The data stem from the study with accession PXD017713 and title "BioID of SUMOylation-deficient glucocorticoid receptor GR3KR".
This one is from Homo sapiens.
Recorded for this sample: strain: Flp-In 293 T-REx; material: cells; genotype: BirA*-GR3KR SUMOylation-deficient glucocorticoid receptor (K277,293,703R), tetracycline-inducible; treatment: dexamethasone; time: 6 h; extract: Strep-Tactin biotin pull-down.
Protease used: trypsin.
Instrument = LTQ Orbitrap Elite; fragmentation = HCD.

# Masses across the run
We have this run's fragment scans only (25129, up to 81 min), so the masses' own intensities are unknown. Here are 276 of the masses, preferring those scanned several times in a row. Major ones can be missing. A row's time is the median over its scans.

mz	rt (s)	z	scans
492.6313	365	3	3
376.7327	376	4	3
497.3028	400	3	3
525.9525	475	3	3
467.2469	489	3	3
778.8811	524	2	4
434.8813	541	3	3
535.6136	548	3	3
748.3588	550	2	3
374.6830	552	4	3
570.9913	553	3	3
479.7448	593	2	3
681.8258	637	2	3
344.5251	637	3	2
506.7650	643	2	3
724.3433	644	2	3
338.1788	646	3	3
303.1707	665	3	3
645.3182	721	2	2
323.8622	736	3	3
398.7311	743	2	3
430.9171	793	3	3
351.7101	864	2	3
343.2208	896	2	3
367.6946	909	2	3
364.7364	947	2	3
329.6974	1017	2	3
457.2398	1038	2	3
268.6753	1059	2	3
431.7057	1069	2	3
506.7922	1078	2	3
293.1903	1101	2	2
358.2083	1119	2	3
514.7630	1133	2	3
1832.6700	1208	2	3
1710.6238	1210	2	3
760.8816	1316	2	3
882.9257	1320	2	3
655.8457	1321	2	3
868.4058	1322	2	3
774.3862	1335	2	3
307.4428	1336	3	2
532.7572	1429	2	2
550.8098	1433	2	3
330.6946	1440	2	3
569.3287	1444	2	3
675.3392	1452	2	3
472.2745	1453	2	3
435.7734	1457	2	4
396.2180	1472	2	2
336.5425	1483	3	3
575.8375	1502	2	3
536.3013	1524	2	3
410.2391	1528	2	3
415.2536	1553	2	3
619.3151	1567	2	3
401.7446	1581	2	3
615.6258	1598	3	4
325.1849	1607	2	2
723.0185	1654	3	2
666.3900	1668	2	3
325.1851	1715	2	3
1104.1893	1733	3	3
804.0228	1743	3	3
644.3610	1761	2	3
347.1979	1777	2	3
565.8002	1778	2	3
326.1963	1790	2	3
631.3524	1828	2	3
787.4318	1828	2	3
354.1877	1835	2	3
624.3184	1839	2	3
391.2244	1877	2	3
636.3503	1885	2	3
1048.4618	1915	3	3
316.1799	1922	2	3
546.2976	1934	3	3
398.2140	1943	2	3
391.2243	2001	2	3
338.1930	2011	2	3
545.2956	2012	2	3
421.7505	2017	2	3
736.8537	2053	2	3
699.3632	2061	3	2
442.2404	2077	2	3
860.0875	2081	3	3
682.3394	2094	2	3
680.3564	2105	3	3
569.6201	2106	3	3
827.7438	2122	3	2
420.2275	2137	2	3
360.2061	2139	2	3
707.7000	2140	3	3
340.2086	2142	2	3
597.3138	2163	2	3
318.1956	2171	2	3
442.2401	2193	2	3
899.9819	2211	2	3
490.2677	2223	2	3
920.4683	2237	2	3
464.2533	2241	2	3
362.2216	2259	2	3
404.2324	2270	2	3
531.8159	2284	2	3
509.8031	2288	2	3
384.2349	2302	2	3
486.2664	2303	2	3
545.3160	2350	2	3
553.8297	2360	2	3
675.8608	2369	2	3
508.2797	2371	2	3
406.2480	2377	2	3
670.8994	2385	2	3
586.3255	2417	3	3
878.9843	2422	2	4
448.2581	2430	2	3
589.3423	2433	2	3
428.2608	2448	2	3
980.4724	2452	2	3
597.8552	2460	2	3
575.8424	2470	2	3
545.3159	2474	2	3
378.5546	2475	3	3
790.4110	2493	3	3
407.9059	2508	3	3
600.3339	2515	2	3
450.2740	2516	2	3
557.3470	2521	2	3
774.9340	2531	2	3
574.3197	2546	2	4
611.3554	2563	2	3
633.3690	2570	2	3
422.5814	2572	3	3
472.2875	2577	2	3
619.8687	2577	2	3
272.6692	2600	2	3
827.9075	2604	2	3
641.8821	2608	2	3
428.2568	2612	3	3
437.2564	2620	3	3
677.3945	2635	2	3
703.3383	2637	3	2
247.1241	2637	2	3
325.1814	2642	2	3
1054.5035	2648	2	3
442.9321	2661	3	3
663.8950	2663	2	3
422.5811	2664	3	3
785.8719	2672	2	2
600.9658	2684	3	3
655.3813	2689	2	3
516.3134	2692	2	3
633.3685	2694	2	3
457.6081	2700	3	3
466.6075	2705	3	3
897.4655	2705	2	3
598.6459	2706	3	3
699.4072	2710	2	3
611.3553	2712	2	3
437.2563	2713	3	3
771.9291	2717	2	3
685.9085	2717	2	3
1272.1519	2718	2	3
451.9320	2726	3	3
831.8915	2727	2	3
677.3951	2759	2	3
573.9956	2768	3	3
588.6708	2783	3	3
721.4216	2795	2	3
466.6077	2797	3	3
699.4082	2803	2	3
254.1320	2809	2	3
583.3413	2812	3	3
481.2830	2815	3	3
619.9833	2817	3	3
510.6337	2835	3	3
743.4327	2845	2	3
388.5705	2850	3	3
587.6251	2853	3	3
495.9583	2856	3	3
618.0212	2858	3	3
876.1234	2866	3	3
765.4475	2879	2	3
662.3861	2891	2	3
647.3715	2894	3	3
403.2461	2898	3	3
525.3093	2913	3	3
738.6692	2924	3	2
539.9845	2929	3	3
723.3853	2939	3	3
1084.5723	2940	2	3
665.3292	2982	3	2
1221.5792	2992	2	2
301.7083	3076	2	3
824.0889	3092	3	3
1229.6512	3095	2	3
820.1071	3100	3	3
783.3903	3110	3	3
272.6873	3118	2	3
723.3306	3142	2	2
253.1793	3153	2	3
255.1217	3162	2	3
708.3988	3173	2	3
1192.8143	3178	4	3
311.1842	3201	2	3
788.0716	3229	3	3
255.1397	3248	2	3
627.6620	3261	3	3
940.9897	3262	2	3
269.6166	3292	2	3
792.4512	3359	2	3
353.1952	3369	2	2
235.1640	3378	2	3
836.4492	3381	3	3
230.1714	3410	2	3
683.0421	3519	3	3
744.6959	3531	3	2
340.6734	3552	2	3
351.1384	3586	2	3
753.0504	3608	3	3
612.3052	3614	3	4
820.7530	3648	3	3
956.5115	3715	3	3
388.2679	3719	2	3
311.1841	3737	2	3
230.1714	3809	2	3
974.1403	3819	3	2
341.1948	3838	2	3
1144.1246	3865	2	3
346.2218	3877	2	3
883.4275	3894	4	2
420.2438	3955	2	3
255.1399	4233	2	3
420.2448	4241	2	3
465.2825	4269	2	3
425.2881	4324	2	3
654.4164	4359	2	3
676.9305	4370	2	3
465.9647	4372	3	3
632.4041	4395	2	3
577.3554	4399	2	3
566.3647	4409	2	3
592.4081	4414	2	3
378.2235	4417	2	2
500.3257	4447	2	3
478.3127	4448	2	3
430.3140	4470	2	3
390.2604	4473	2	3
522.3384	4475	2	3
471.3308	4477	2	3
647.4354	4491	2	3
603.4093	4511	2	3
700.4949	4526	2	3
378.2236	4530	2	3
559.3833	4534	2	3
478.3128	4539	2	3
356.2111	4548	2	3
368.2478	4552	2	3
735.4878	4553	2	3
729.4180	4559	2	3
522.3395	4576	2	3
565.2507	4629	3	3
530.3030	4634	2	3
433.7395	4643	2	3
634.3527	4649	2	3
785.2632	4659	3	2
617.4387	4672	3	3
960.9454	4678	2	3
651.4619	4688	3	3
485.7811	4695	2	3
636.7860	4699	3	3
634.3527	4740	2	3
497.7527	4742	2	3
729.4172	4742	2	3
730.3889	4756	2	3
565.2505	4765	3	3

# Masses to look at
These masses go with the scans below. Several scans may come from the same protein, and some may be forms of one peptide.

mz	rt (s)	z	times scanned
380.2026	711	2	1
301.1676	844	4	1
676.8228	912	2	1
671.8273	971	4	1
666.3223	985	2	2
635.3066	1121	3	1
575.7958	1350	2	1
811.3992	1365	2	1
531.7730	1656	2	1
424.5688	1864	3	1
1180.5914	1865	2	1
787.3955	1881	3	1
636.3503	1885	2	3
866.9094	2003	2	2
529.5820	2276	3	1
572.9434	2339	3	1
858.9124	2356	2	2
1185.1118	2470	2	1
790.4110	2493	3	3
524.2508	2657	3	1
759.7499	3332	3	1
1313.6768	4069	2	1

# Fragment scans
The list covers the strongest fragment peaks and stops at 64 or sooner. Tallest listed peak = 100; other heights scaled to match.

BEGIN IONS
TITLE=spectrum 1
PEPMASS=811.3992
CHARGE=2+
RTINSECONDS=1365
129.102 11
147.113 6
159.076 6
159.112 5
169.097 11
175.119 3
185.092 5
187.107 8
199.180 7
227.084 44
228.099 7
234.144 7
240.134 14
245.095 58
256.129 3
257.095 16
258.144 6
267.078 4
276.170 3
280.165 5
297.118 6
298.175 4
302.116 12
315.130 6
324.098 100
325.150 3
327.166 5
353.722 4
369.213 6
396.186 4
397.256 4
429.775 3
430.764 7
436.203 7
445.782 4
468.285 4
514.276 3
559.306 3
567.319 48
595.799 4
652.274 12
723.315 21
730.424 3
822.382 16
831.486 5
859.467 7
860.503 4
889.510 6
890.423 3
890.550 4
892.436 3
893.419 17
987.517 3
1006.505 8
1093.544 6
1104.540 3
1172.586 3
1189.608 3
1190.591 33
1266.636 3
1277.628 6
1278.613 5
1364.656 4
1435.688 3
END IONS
Possible identities:
  VSASSPSLAVASQ(+0.98)SDSK, probability 98%
Source protein: Glucocorticoid receptor (NR3C1, P04150)
Fragment assignments: 1190.591 = y12, 723.315 = y7, 893.419 = y9, 822.382 = y8, 240.134 = b3-H2O, 652.274 = y6, 169.097 = b2-H2O, 129.102 = y1-H2O, 187.107 = b2, 1006.505 = y10, 436.203 = y4, 234.144 = y2, 147.113 = y1, 1277.628 = y13, 258.144 = b3, 1093.544 = y11, 369.213 = int(PSLA), 327.166 = b4-H2O, 280.165 = int(PSL-H2O), 159.112 = a2, 595.799 = y12++, 1364.656 = y14, 298.175 = int(PSL), 1435.688 = y15, 1172.586 = y12-H2O

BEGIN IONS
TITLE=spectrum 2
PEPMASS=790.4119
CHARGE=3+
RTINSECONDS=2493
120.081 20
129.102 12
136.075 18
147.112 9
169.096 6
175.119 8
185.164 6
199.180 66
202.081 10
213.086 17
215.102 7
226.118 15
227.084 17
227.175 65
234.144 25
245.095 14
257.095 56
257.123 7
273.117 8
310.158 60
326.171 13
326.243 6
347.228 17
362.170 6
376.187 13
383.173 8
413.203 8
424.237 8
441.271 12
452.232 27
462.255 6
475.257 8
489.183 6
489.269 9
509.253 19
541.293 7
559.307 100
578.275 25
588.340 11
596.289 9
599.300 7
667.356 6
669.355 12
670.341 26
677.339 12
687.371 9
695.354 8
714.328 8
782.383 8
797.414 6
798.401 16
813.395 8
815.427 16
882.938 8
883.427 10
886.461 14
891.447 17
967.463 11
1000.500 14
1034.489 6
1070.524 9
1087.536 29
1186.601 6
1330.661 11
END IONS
Possible identities:
  LLVDFPK(+226.08)GSVSNAQQPDLSK, probability 90%
Source protein: Glucocorticoid receptor (NR3C1, P04150)
Fragment assignments: 559.307 = y5, 199.180 = a2, 227.175 = b2, 1087.536 = y10, 452.232 = int(PK(+226.08)), 670.341 = y6-NH3, 234.144 = y2, 120.081 = imm. F, 509.253 = int(PK(+226.08)G), 891.447 = y15++, 347.228 = y3, 213.086 = int(PD), 798.401 = y7-NH3, 815.427 = y7, 226.118 = int(QP), 886.461 = y8, 1000.500 = y9, 326.171 = int(PDL), 129.102 = y1-H2O, 669.355 = y6-H2O, 441.271 = b4, 1330.661 = y13, 588.340 = b5, 202.081 = int(SN), 596.289 = int(PK(+226.08)GS), 147.112 = y1, 687.371 = y6, 273.117 = int(SNA), 882.938 = y15-NH3++, 424.237 = int(PK(+226.08)-CO), 413.203 = int(PDLS), 714.328 = int(DFPK(+226.08)), 782.383 = int(PK(+226.08)GSVS), 475.257 = int(LVDF), 695.354 = int(PK(+226.08)GSV), 599.300 = int(FPK(+226.08)), 215.102 = int(VD), 541.293 = y5-H2O, 257.123 = int(QQ), 462.255 = y4, 797.414 = y7-H2O, 362.170 = int(VDF), 1186.601 = y11, 326.243 = b3

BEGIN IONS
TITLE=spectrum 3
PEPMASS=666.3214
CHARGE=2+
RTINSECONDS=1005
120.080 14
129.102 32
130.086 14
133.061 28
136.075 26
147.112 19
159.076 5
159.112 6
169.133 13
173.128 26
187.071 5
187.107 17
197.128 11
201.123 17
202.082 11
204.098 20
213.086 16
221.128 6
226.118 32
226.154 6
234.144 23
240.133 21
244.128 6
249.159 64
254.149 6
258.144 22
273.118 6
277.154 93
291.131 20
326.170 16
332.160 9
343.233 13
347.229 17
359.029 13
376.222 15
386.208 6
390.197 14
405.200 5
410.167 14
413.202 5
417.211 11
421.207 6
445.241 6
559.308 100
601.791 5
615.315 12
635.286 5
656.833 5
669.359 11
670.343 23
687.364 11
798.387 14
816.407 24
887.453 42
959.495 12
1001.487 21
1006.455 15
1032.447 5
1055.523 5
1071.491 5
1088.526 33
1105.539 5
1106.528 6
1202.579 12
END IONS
Compared with scan 2, this peptide measures about 1037.59 Da lighter. Shared peaks include scan 2's y1, y2, y3, y5 and y6.
Possible identities:
  GSVSNAQ(+0.98)QPDLSK, probability 99%
Source protein: Glucocorticoid receptor (NR3C1, P04150)
Fragment assignments: 559.308 = y5, 887.453 = y8, 1088.526 = y10, 226.118 = b3-H2O, 129.102 = y1-H2O, 816.407 = y7, 670.343 = y6-NH3, 234.144 = y2, 1001.487 = y9, 147.112 = y1, 347.229 = y3, 326.170 = int(PDL), 130.086 = y1-NH3, 687.364 = y6, 669.359 = y6-H2O, 244.128 = b3, 273.118 = int(SNA), 1071.491 = y10-NH3, 413.202 = int(PDLS)

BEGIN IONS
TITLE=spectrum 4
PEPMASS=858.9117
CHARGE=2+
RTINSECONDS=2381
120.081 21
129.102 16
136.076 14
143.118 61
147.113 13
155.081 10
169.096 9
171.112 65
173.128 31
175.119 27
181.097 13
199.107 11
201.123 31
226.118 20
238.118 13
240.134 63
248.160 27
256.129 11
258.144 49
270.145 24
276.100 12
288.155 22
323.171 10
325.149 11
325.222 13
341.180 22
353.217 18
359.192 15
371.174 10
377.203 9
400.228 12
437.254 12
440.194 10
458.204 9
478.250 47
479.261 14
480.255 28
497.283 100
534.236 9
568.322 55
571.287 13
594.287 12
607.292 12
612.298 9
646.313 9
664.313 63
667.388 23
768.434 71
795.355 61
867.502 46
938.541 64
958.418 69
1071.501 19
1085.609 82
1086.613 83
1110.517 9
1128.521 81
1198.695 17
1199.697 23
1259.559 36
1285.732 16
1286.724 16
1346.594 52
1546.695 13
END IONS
Possible identities:
  AVSLSMGLYMGETETK, probability 99%
Source protein: Glucocorticoid receptor (NR3C1, P04150)
Fragment assignments: 1128.521 = y10, 958.418 = y8, 171.112 = b2, 240.134 = b3-H2O, 664.313 = y6, 143.118 = a2, 795.355 = y7, 1346.594 = y12, 258.144 = b3, 478.250 = y4, 1259.559 = y11, 201.123 = int(SL), 173.128 = int(SL-CO), 248.160 = y2, 270.145 = int(SLS-H2O), 288.155 = int(SLS), 1071.501 = y9, 353.217 = b4-H2O, 129.102 = y1-H2O, 359.192 = y3-H2O, 136.076 = imm. Y, 147.113 = y1, 571.287 = b6-H2O, 607.292 = y5, 276.100 = int(SMG), 377.203 = y3
Probable second peptide in the scan: SSGPTSLFAVTVAPPGAR/2 at m/z 857.96, with 175.119 = y1, 400.228 = y4, 497.283 = y5, 568.322 = y6, 667.388 = y7, 768.434 = y8, 867.502 = y9, 938.541 = y10, 1085.609 = y11, 1198.695 = y12, 1285.732 = y13

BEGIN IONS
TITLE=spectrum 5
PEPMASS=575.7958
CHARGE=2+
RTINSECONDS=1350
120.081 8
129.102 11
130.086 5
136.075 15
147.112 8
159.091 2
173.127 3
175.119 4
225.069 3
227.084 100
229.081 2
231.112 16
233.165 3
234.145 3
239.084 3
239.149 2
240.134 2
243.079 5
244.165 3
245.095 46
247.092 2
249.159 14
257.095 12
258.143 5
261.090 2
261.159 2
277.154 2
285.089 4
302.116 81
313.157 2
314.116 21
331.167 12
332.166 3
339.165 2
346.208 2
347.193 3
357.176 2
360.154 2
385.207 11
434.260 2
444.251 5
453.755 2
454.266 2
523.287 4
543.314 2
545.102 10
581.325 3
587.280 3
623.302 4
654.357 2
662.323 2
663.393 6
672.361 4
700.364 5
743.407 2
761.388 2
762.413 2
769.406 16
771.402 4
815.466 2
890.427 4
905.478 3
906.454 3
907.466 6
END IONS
Possible identities:
  IFEVNASSQR, probability 90%
Source protein: ATPase family AAA domain-containing protein 5 (ATAD5, Q96QE3)
Fragment assignments: 120.081 = imm. F, 890.427 = y8, 175.119 = y1, 233.165 = a2, 662.323 = y6, 261.159 = b2, 761.388 = b7

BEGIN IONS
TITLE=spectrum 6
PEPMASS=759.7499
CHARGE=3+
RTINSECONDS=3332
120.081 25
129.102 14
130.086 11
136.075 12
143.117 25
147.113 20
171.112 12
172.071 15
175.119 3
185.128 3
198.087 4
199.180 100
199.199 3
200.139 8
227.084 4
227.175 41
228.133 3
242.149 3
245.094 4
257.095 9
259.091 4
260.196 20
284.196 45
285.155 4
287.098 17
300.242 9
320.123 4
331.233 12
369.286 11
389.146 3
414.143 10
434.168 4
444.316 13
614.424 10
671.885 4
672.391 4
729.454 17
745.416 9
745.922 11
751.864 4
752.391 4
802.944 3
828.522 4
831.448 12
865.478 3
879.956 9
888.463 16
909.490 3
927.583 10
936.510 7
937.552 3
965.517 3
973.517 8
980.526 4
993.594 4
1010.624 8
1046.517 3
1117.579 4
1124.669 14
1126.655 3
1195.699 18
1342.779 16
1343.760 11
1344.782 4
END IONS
Possible identities:
  KKLSETEDSVIIIDSSPTALK selected as M+3, probability 50%
Source protein: ATPase family AAA domain-containing protein 5 (ATAD5, Q96QE3), if the peptide is right
Fragment assignments: 147.113 = y1, 260.196 = y2, 129.102 = b2++, 331.233 = y3, 1343.760 = b12, 130.086 = y1-NH3, 1117.579 = b10, 672.391 = y13++

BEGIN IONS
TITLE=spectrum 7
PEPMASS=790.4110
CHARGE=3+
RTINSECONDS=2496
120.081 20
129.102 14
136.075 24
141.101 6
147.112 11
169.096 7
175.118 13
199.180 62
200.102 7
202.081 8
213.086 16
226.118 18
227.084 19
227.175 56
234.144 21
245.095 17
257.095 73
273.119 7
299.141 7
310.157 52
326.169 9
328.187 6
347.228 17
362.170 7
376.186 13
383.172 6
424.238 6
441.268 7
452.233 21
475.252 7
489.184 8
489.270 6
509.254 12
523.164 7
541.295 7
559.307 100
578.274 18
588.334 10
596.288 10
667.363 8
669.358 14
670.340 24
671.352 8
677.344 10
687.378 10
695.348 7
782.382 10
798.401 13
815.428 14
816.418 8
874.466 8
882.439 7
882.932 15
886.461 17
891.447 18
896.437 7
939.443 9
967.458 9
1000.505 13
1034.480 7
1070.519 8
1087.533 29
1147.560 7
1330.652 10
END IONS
The same precursor as scan 2 and at about the same time. Recurring here: scan 2's y3, y5, y7, y8, y9, y10, y13 and y15++.
Possible identities:
  LLVDFPK(+226.08)GSVSNAQQPDLSK, probability 90%
Source protein: Glucocorticoid receptor (NR3C1, P04150)
Fragment assignments: 559.307 = y5, 199.180 = a2, 227.175 = b2, 1087.533 = y10, 670.340 = y6-NH3, 234.144 = y2, 452.233 = int(PK(+226.08)), 120.081 = imm. F, 891.447 = y15++, 226.118 = int(QP), 886.461 = y8, 347.228 = y3, 213.086 = int(PD), 882.932 = y15-NH3++, 129.102 = y1-H2O, 669.358 = y6-H2O, 815.428 = y7, 798.401 = y7-NH3, 1000.505 = y9, 509.254 = int(PK(+226.08)G), 147.112 = y1, 1330.652 = y13, 782.382 = int(PK(+226.08)GSVS), 596.288 = int(PK(+226.08)GS), 588.334 = b5, 326.169 = int(PDL), 1070.519 = y10-NH3, 202.081 = int(SN), 200.102 = int(AQ), 441.268 = b4, 695.348 = int(PK(+226.08)GSV), 541.295 = y5-H2O, 475.252 = int(LVDF), 362.170 = int(VDF), 273.119 = int(SNA), 882.439 = y15-H2O++, 424.238 = int(PK(+226.08)-CO), 328.187 = int(LVD)

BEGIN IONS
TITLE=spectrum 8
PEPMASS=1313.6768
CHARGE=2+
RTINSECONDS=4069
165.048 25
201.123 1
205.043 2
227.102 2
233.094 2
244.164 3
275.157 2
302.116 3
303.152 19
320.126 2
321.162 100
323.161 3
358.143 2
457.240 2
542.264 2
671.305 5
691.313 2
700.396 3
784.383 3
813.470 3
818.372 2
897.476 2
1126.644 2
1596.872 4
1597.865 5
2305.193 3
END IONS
Possible identities: no confident match

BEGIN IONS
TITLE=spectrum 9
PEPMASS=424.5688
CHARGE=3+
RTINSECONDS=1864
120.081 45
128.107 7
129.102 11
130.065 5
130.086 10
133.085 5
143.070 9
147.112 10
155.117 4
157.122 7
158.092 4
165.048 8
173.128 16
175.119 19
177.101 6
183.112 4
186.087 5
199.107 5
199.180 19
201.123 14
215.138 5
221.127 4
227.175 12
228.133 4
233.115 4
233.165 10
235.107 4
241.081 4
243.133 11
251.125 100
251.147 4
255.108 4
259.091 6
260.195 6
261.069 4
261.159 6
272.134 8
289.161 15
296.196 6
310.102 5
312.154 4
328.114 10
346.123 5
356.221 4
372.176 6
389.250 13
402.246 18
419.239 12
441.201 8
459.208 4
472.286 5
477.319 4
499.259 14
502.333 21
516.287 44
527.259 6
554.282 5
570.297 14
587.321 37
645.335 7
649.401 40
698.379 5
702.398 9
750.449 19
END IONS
Possible identities:
  LLEESIANLNR, probability 99%
Source protein: Glucocorticoid receptor (NR3C1, P04150)
Fragment assignments: 516.287 = y4, 587.321 = y5, 175.119 = y1, 199.180 = a2, 402.246 = y3, 289.161 = y2, 499.259 = y4-NH3, 570.297 = y5-NH3, 227.175 = b2, 328.114 = int(EES-H2O), 272.134 = y2-NH3, 372.176 = int(LEE), 346.123 = int(EES), 554.282 = b5-H2O, 158.092 = y1-NH3, 356.221 = b3, 459.208 = int(LEES)

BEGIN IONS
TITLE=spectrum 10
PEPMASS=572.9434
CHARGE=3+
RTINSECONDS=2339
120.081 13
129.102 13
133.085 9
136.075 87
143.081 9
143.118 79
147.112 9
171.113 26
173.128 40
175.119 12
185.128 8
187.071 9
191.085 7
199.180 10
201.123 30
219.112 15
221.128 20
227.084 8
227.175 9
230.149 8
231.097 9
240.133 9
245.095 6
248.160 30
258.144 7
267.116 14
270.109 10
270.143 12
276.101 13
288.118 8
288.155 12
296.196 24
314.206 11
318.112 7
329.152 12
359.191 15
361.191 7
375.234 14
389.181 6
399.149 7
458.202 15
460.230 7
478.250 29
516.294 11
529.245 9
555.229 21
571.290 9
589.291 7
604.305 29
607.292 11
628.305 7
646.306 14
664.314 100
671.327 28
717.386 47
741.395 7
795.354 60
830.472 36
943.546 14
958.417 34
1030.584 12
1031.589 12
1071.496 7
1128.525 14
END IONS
Same neutral mass as scan 4, in a different charge state. Recurring here: that scan's y2, y4, y5, y6, y7, y8, y9 and y10.
Possible identities:
  AVSLSMGLYMGETETK, probability 99%
Source protein: Glucocorticoid receptor (NR3C1, P04150)
Fragment assignments: 664.314 = y6, 136.075 = imm. Y, 143.118 = a2, 795.354 = y7, 958.417 = y8, 248.160 = y2, 478.250 = y4, 171.113 = b2, 359.191 = y3-H2O, 646.306 = y6-H2O, 1128.525 = y10, 276.101 = int(SMG), 129.102 = y1-H2O, 288.155 = int(SLS), 270.143 = int(SLS-H2O), 607.292 = y5, 270.109 = int(GET-H2O), 231.097 = int(ET), 571.290 = b6-H2O, 240.133 = b3-H2O, 147.112 = y1, 187.071 = int(GE), 230.149 = a3, 288.118 = int(GET), 628.305 = b7-H2O, 741.395 = b8-H2O, 1071.496 = y9, 258.144 = b3, 318.112 = int(MGE), 389.181 = int(LSMG)
Probable second peptide in the scan: LSLLLNDISR/2 at m/z 572.34, with 175.119 = y1, 201.123 = b2, 314.206 = b3, 375.234 = y3, 604.305 = y5, 717.386 = y6, 830.472 = y7, 1030.584 = y9

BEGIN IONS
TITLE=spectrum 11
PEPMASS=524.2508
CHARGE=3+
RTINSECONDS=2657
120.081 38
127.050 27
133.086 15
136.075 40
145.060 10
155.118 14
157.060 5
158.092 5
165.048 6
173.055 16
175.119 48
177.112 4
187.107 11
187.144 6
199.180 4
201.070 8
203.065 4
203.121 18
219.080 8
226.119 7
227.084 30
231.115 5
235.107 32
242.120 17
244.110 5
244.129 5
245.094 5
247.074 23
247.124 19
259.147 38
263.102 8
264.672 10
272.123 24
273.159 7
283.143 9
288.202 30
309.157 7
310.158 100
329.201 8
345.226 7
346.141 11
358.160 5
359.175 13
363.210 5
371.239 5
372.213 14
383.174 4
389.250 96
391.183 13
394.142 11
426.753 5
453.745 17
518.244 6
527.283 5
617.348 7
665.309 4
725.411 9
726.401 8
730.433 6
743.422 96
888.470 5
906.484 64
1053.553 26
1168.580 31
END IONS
Possible identities:
  GDVMDFYK(+226.08)TLR, probability 90%
Source protein: Glucocorticoid receptor (NR3C1, P04150)
Fragment assignments: 389.250 = y3, 743.422 = y4, 906.484 = y5, 175.119 = y1, 136.075 = imm. Y, 120.081 = imm. F, 235.107 = int(DF-CO), 1168.580 = y7, 288.202 = y2, 1053.553 = y6, 272.123 = b3, 247.074 = int(MD), 203.121 = int(VM-CO), 453.745 = y5++, 173.055 = b2, 372.213 = y4++, 346.141 = int(DVM), 394.142 = int(MDF), 145.060 = a2, 725.411 = y4-H2O, 263.102 = int(DF), 726.401 = y4-NH3, 219.080 = int(MD-CO), 518.244 = parent-H2O+++, 371.239 = y3-H2O, 244.129 = a3, 527.283 = y6++, 231.115 = int(VM), 363.210 = y4-H2O++, 888.470 = y5-H2O, 158.092 = y1-NH3, 665.309 = int(FYK(+226.08))

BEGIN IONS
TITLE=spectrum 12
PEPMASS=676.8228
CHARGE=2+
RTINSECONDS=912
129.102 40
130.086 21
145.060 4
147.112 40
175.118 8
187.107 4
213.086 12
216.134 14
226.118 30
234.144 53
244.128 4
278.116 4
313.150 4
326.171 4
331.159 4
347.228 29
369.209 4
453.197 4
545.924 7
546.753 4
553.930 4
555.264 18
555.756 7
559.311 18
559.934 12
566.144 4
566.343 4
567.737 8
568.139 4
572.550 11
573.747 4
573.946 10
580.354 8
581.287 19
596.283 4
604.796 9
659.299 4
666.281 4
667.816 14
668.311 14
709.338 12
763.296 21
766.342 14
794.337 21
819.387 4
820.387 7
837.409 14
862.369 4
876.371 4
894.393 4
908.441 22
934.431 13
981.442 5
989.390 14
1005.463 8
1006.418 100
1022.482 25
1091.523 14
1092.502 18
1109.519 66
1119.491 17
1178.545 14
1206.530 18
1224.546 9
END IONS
Compared with scan 3, the neutral mass is about 21.00 Da heavier. Recurring here: that scan's b3, y1, y2 and y3. Shifted by that mass: that scan's y7 to 837.409, y8 to 908.441, y9 to 1022.482, y10 to 1109.519.
Possible identities:
  GSVSNAQQPDLSK plus a sodium ion in place of a proton (+21.982 Da), site not determined, probability 90%
Source protein: Glucocorticoid receptor (NR3C1, P04150)
Fragment assignments: 1006.418 = b10, 1109.519 = y10, 234.144 = y2, 147.112 = y1, 129.102 = y1-H2O, 226.118 = b3-H2O, 347.228 = y3, 1022.482 = y9, 908.441 = y8, 130.086 = y1-NH3, 581.287 = y5, 555.264 = y10++, 1092.502 = y10-NH3, 1206.530 = b12, 1119.491 = b11, 668.311 = parent-NH3++, 837.409 = y7, 216.134 = a3, 1178.545 = a12, 667.816 = parent-H2O++, 989.390 = b10-NH3, 709.338 = y6, 604.796 = y11++, 1005.463 = y9-NH3, 820.387 = y7-NH3, 187.107 = int(SV), 331.159 = b4, 145.060 = b2, 819.387 = y7-H2O, 244.128 = b3, 313.150 = b4-H2O, 596.283 = y11-NH3++, 546.753 = y10-NH3++

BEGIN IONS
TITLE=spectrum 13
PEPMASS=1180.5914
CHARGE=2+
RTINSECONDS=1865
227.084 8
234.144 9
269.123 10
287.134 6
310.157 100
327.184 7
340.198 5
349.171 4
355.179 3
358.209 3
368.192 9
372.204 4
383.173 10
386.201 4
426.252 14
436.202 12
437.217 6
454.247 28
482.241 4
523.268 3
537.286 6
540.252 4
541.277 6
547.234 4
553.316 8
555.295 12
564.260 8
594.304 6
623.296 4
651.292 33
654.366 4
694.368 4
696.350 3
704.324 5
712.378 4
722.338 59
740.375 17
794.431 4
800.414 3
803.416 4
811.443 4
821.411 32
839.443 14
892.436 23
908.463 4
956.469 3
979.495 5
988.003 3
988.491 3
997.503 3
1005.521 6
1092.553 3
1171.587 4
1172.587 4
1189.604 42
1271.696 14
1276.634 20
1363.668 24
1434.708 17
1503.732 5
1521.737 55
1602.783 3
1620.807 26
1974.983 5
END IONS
Possible identities:
  GGATVK(+226.08)VSASSPSLAVASQSDSK, probability 90%
Source protein: Glucocorticoid receptor (NR3C1, P04150)
Fragment assignments: 722.338 = y7, 1521.737 = y16, 1189.604 = y12, 651.292 = y6, 454.247 = int(VK(+226.08)), 1620.807 = y17, 1363.668 = y14, 892.436 = y9, 1276.634 = y13, 740.375 = b6, 1434.708 = y15, 426.252 = int(VK(+226.08)-CO), 839.443 = b7, 436.202 = y4, 555.295 = int(TVK(+226.08)), 269.123 = b4-H2O, 368.192 = b5-H2O, 234.144 = y2, 553.316 = int(VK(+226.08)V), 564.260 = y5, 537.286 = int(TVK(+226.08)-H2O), 287.134 = b4, 541.277 = int(K(+226.08)VS), 1005.521 = y10, 1503.732 = y16-H2O, 704.324 = y7-H2O, 979.495 = b9-H2O, 1974.983 = y18, 386.201 = b5, 1172.587 = y12-NH3, 1171.587 = b11, 908.463 = b8-H2O, 349.171 = y3, 547.234 = y5-NH3, 654.366 = int(TVK(+226.08)V), 712.378 = a6, 811.443 = a7, 997.503 = b9, 1092.553 = y11, 358.209 = a5, 988.003 = y18++, 1602.783 = y17-H2O, 988.491 = y10-NH3, 523.268 = int(K(+226.08)VS-H2O)

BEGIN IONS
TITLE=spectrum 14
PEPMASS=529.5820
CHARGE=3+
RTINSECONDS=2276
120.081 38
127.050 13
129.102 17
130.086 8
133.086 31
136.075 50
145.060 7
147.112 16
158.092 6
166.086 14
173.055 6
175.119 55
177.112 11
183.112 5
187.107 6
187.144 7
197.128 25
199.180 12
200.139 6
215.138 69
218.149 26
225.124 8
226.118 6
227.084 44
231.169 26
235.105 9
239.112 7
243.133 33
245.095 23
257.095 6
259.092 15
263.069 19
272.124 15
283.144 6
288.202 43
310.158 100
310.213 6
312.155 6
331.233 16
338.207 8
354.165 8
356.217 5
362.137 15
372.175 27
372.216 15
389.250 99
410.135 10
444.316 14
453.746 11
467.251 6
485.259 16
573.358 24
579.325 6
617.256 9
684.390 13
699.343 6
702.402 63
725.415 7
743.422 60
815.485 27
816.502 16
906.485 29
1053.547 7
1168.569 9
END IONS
Compared with scan 11, this peptide measures about 15.99 Da heavier. Shared peaks include that scan's y2, y3, y4, y4++, y5, y5++, y6 and y7.
Possible identities:
  GDVM(+15.99)DFYK(+226.08)TLR, probability 90%
Source protein: Glucocorticoid receptor (NR3C1, P04150)
Fragment assignments: 389.250 = y3, 743.422 = y4, 175.119 = y1, 136.075 = imm. Y, 288.202 = y2, 120.081 = imm. F, 906.485 = y5, 372.216 = y4++, 362.137 = int(DVM(+15.99)), 272.124 = b3, 453.746 = y5++, 410.135 = int(M(+15.99)DF), 1168.569 = y7, 617.256 = b6-CH4SO, 145.060 = a2, 725.415 = y4-H2O, 1053.547 = y6, 173.055 = b2, 158.092 = y1-NH3

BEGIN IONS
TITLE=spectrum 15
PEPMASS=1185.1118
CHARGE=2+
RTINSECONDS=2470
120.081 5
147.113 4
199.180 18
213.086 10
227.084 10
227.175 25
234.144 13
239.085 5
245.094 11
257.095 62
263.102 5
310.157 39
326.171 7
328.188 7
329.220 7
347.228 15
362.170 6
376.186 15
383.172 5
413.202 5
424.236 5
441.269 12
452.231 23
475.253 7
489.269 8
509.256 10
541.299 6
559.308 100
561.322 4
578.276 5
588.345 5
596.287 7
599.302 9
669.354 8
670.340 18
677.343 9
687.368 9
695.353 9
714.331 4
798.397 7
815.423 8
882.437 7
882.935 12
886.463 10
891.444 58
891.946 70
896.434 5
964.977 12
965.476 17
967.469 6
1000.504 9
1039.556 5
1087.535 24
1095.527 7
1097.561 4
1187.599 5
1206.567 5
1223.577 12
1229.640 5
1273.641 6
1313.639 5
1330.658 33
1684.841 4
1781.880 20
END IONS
Same neutral mass as scan 7, at another charge and at about the same time. Recurring here: that scan's y3, y5, y7, y8, y9, y10, y13 and y15++.
Possible identities:
  LLVDFPK(+226.08)GSVSNAQQPDLSK, probability 90%
Source protein: Glucocorticoid receptor (NR3C1, P04150)
Fragment assignments: 559.308 = y5, 891.946 = y15++ M+1, 891.444 = y15++, 1330.658 = y13, 227.175 = b2, 1087.535 = y10, 452.231 = int(PK(+226.08)), 1781.880 = y15, 199.180 = a2, 670.340 = y6-NH3, 965.476 = y16++ M+1, 347.228 = y3, 234.144 = y2, 882.935 = y15-NH3++, 964.977 = y16++, 441.269 = b4, 213.086 = int(PD), 509.256 = int(PK(+226.08)G), 886.463 = y8, 599.302 = int(FPK(+226.08)), 687.368 = y6, 695.353 = int(PK(+226.08)GSV), 1000.504 = y9, 669.354 = y6-H2O, 815.423 = y7, 596.287 = int(PK(+226.08)GS), 328.188 = int(LVD), 475.253 = int(LVDF), 882.437 = y15-H2O++, 326.171 = int(PDL), 329.220 = y3-H2O, 798.397 = y7-NH3, 1273.641 = y12, 541.299 = y5-H2O, 362.170 = int(VDF), 120.081 = imm. F, 424.236 = int(PK(+226.08)-CO), 1313.639 = y13-NH3, 413.202 = int(PDLS), 1039.556 = b7, 263.102 = int(DF), 147.113 = y1, 1684.841 = y14, 714.331 = int(DFPK(+226.08))

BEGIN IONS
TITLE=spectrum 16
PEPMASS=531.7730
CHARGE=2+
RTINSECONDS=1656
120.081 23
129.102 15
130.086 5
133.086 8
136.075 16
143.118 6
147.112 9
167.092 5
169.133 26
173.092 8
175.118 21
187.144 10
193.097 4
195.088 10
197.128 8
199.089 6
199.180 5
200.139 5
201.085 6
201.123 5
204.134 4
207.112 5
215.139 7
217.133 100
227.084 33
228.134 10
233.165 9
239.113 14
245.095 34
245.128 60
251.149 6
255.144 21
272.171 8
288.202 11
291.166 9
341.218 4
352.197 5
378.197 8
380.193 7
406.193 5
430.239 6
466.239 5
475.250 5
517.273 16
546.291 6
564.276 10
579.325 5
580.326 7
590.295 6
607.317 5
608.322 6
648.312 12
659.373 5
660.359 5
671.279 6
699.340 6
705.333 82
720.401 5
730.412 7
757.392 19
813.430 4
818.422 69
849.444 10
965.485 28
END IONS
Possible identities:
  PFIGMSSAPR, probability 99%
Source protein: Chromodomain-helicase-DNA-binding protein 7 (CHD7, Q9P2D1)
Fragment assignments: 217.133 = a2, 705.333 = y7, 818.422 = y8, 245.128 = b2, 965.485 = y9, 120.081 = imm. F, 175.118 = y1, 255.144 = y2-NH3, 517.273 = y5, 648.312 = y6, 272.171 = y2, 430.239 = y4

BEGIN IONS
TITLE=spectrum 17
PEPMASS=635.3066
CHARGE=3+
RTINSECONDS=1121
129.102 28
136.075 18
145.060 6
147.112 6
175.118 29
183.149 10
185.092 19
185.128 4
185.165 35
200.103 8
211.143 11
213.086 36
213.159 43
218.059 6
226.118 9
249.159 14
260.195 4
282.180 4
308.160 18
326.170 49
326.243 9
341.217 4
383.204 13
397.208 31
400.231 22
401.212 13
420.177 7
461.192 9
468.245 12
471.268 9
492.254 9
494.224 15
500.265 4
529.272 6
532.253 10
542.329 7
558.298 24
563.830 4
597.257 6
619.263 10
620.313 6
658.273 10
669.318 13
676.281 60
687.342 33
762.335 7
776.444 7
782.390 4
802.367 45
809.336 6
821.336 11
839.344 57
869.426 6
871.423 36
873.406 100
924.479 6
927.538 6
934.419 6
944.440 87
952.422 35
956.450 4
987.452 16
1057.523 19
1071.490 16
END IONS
Possible identities: none found

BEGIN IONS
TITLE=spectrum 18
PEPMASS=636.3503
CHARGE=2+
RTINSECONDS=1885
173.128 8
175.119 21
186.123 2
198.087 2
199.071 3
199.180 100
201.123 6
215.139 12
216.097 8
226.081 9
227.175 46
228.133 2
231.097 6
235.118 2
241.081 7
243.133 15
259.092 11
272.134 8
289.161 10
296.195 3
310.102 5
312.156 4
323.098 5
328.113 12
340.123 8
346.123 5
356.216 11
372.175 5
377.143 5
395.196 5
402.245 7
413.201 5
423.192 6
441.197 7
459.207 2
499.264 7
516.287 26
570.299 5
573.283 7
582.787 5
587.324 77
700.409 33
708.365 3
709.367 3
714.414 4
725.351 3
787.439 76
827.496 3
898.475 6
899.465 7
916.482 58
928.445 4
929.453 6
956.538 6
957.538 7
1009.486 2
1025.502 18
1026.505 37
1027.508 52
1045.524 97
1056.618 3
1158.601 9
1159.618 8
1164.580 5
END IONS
Same neutral mass as scan 9, in a different charge state and at about the same time. Shared peaks include scan 9's b2, b3, y1, y2, y3, y4 and y5.
Possible identities:
  LLEESIANLNR, probability 99%
Source protein: Glucocorticoid receptor (NR3C1, P04150)
Fragment assignments: 199.180 = a2, 1045.524 = y9, 587.324 = y5, 787.439 = y7, 916.482 = y8, 1027.508 = y9-H2O, 227.175 = b2, 700.409 = y6, 516.287 = y4, 175.119 = y1, 243.133 = int(LE), 215.139 = int(LE-CO), 328.113 = int(EES-H2O), 356.216 = b3, 259.092 = int(EE), 289.161 = y2, 1158.601 = y10, 272.134 = y2-NH3, 173.128 = int(SI-CO), 402.245 = y3, 241.081 = int(EE-H2O), 499.264 = y4-NH3, 898.475 = y8-H2O, 231.097 = int(EE-CO), 201.123 = int(SI), 346.123 = int(EES), 570.299 = y5-NH3, 372.175 = int(LEE), 459.207 = int(LEES), 228.133 = int(NL)

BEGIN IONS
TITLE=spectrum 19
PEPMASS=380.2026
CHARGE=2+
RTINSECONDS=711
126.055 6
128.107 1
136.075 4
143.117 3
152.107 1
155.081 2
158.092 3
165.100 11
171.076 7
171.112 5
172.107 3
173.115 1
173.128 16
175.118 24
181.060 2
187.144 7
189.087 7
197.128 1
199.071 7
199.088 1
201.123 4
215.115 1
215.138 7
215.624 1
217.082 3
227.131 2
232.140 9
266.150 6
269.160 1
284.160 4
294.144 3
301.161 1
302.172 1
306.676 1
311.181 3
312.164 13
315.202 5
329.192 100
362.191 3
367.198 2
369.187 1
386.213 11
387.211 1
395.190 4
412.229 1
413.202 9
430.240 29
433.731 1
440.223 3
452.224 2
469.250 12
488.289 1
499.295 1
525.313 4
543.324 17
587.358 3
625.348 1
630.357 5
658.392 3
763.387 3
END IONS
Possible identities:
  ESLTPGR, probability 99%
Source protein: Glucocorticoid receptor (NR3C1, P04150)
Fragment assignments: 329.192 = y3, 430.240 = y4, 175.118 = y1, 543.324 = y5, 173.128 = int(SL-CO), 312.164 = y3-NH3, 413.202 = b4-H2O, 232.140 = y2, 199.071 = b2-H2O, 189.087 = a2, 215.138 = int(LT), 187.144 = int(LT-CO), 630.357 = y6, 525.313 = y5-H2O, 201.123 = int(SL), 311.181 = y3-H2O, 217.082 = b2, 158.092 = y1-NH3, 155.081 = int(PG), 412.229 = y4-H2O, 306.676 = y6-H2O++, 215.115 = y2-NH3, 215.624 = y4++, 197.128 = int(LT-H2O), 302.172 = a3

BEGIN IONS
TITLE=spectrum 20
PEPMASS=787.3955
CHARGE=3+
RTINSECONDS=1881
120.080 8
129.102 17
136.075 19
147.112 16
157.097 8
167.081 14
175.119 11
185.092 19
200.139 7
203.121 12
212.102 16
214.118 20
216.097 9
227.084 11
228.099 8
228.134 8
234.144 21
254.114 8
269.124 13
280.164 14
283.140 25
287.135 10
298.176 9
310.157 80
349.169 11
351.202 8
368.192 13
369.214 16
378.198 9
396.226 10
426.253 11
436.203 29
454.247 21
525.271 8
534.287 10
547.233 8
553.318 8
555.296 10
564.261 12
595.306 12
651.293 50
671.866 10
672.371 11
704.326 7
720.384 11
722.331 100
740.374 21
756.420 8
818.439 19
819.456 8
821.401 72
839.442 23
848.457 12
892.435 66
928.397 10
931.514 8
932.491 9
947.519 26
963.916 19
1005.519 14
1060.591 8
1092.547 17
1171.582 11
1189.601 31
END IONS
Same neutral mass as scan 13, at another charge and at about the same time. The peaks in common include that scan's y4, y5, y6, y7, y9, y10, y11 and y12.
Possible identities:
  GGATVK(+226.08)VSASSPSLAVASQSDSK, probability 90%
Source protein: Glucocorticoid receptor (NR3C1, P04150)
Fragment assignments: 722.331 = y7, 821.401 = y8, 892.435 = y9, 651.293 = y6, 1189.601 = y12, 436.203 = y4, 839.442 = b7, 740.374 = b6, 234.144 = y2, 454.247 = int(VK(+226.08)), 185.092 = int(SP), 129.102 = y1-H2O, 1092.547 = y11, 147.112 = y1, 369.214 = int(PSLA), 280.164 = int(PSL-H2O), 167.081 = int(SP-H2O), 1005.519 = y10, 368.192 = b5-H2O, 269.124 = b4-H2O, 595.306 = y12++, 564.261 = y5, 349.169 = y3, 426.253 = int(VK(+226.08)-CO), 1171.582 = b11, 287.135 = b4, 555.296 = int(TVK(+226.08)), 216.097 = int(SQ), 298.176 = int(PSL), 553.318 = int(VK(+226.08)V), 157.097 = int(SP-CO), 547.233 = y5-NH3, 704.326 = y7-H2O

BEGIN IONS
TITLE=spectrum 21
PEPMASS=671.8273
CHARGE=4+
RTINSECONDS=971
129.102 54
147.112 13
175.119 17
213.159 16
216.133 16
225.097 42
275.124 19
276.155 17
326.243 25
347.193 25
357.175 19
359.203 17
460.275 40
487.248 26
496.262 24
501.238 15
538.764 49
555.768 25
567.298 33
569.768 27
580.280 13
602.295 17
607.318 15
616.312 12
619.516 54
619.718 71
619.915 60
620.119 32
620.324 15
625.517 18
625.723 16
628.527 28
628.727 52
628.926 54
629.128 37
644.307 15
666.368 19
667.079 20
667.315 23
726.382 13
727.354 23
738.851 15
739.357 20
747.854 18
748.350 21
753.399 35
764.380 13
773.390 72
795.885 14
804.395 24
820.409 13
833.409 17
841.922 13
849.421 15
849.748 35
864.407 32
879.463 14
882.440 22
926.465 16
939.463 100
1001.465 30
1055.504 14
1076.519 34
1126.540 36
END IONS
Possible identities:
  HSVQQFHHHPSTALHGESVAHSPR selected as M+1, probability 99%
Source protein: Chromodomain-helicase-DNA-binding protein 7 (CHD7, Q9P2D1)
Fragment assignments: 939.463 = y9, 773.390 = y15++, 538.764 = y10++, 225.097 = b2, 753.399 = y7, 1076.519 = y10, 567.298 = y5, 864.407 = b7, 1001.465 = b8, 569.768 = b9++, 496.262 = y4, 804.395 = b14++, 667.315 = parent-NH3++++, 727.354 = b6, 882.440 = y8, 748.350 = b13++ M+1, 667.079 = parent-H2O++++, 739.357 = b13-H2O++ M+1, 357.175 = int(PSTA), 275.124 = int(HH), 666.368 = y6, 747.854 = b13++, 175.119 = y1, 833.409 = y16-NH3++, 359.203 = y3, 501.238 = b8++, 644.307 = b17+++, 607.318 = int(PSTALH), 849.421 = y23+++, 738.851 = b13-H2O++, 795.885 = b14-NH3++, 820.409 = y22+++, 580.280 = b5, 841.922 = y16++, 764.380 = y15-H2O++

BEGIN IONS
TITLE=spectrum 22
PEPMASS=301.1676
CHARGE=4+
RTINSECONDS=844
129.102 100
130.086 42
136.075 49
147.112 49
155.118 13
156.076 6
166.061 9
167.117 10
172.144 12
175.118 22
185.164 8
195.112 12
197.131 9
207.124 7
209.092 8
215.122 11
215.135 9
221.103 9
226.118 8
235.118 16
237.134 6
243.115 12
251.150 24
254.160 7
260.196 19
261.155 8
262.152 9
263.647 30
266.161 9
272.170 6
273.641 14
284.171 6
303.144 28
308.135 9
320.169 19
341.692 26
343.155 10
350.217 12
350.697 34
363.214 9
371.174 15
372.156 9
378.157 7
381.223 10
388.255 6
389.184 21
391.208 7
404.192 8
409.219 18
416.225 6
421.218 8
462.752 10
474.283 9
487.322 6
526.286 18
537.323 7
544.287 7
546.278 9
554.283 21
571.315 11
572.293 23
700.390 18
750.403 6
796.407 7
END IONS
Possible identities:
  KMEIYRPHK, probability 99%
Source protein: Histone deacetylase 1 (HDAC1, Q13547) (or a close relative)
Fragment assignments: 129.102 = y1-H2O, 136.075 = imm. Y, 147.112 = y1, 130.086 = y1-NH3, 350.697 = y5++, 389.184 = b3, 554.283 = int(YRPH), 700.390 = y5, 371.174 = b3-H2O, 243.115 = b2-NH3, 381.223 = y3, 462.752 = y7-H2O++, 266.161 = y2-H2O, 363.214 = y3-H2O, 372.156 = b3-NH3, 537.323 = y4, 284.171 = y2

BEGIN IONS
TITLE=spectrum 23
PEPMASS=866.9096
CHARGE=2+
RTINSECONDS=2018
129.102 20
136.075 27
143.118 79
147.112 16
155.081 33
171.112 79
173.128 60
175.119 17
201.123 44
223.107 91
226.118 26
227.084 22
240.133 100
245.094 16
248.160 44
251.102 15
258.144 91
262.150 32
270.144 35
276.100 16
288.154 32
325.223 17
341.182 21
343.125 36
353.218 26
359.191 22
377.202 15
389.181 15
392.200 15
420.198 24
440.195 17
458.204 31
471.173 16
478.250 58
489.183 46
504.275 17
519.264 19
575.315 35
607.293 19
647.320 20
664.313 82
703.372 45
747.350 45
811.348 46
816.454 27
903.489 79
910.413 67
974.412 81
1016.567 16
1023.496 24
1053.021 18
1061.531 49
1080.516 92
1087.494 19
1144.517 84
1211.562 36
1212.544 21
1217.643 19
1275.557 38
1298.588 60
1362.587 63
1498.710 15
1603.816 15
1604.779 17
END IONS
Against scan 4, this peptide measures about 16.00 Da heavier. The peaks in common include that scan's b2, b3, y1, y2, y3, y4, y5 and y6. Shifted by that mass: that scan's y7 to 811.348, y8 to 974.412, y9 to 1087.494, y10 to 1144.517, y11 to 1275.557.
Possible identities:
  AVSLSMGLYM(+15.99)GETETK, probability 99%
Source protein: Glucocorticoid receptor (NR3C1, P04150)
Fragment assignments: 240.133 = b3-H2O, 1080.516 = y10-CH4SO, 258.144 = b3, 1144.517 = y10, 664.313 = y6, 974.412 = y8, 171.112 = b2, 143.118 = a2, 910.413 = y8-CH4SO, 1362.587 = y12, 173.128 = int(SL-CO), 1298.588 = y12-CH4SO, 478.250 = y4, 811.348 = y7, 747.350 = y7-CH4SO, 201.123 = int(SL), 248.160 = y2, 1275.557 = y11, 1211.562 = y11-CH4SO, 270.144 = int(SLS-H2O), 288.154 = int(SLS), 136.075 = imm. Y, 353.218 = b4-H2O, 1023.496 = y9-CH4SO, 359.191 = y3-H2O, 129.102 = y1-H2O, 1087.494 = y9, 607.293 = y5, 147.112 = y1, 276.100 = int(SMG), 377.202 = y3, 1498.710 = y14-CH4SO

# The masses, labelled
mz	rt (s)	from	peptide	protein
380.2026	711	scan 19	ESLTPGR	NR3C1
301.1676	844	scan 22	KMEIYRPHK	HDAC1 (or a close relative)
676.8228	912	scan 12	GSVSNAQQPDLSK + a sodium ion in place of a proton (+21.982 Da) (site open)	NR3C1
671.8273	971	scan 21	HSVQQFHHHPSTALHGESVAHSPR selected as M+1	CHD7
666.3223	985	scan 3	GSVSNAQ(+0.98)QPDLSK	NR3C1
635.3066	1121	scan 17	unknown	-
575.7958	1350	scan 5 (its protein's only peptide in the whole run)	IFEVNASSQR	ATAD5 (rests on one peptide)
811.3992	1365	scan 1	VSASSPSLAVASQ(+0.98)SDSK	NR3C1
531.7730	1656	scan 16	PFIGMSSAPR	CHD7
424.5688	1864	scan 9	LLEESIANLNR	NR3C1
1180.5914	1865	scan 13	GGATVK(+226.08)VSASSPSLAVASQSDSK	NR3C1
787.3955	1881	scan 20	GGATVK(+226.08)VSASSPSLAVASQSDSK	NR3C1
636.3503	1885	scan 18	LLEESIANLNR	NR3C1
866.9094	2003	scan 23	AVSLSMGLYM(+15.99)GETETK	NR3C1
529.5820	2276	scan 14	GDVM(+15.99)DFYK(+226.08)TLR	NR3C1
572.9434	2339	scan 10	AVSLSMGLYMGETETK	NR3C1
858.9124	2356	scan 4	AVSLSMGLYMGETETK	NR3C1
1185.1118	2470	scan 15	LLVDFPK(+226.08)GSVSNAQQPDLSK	NR3C1
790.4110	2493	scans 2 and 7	LLVDFPK(+226.08)GSVSNAQQPDLSK	NR3C1
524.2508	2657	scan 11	GDVMDFYK(+226.08)TLR	NR3C1
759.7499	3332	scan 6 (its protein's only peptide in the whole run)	KKLSETEDSVIIIDSSPTALK selected as M+3 (only a guess)	ATAD5, if the peptide is right (rests on one peptide)
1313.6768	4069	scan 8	unknown	-

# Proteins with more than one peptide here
- Scans 1, 2, 3, 4, 7, 9, 10, 11, 12, 13, 14, 15, 18, 19, 20 and 23: 8 peptides of Glucocorticoid receptor (NR3C1, P04150). These scans cover residues 5-11, 24-57, 61-96 and 121-131 of its 777 residues.
- Scans 16 and 21: 2 peptides of Chromodomain-helicase-DNA-binding protein 7 (CHD7, Q9P2D1). These scans cover residues 251-274 and 460-469 of its 2997 residues.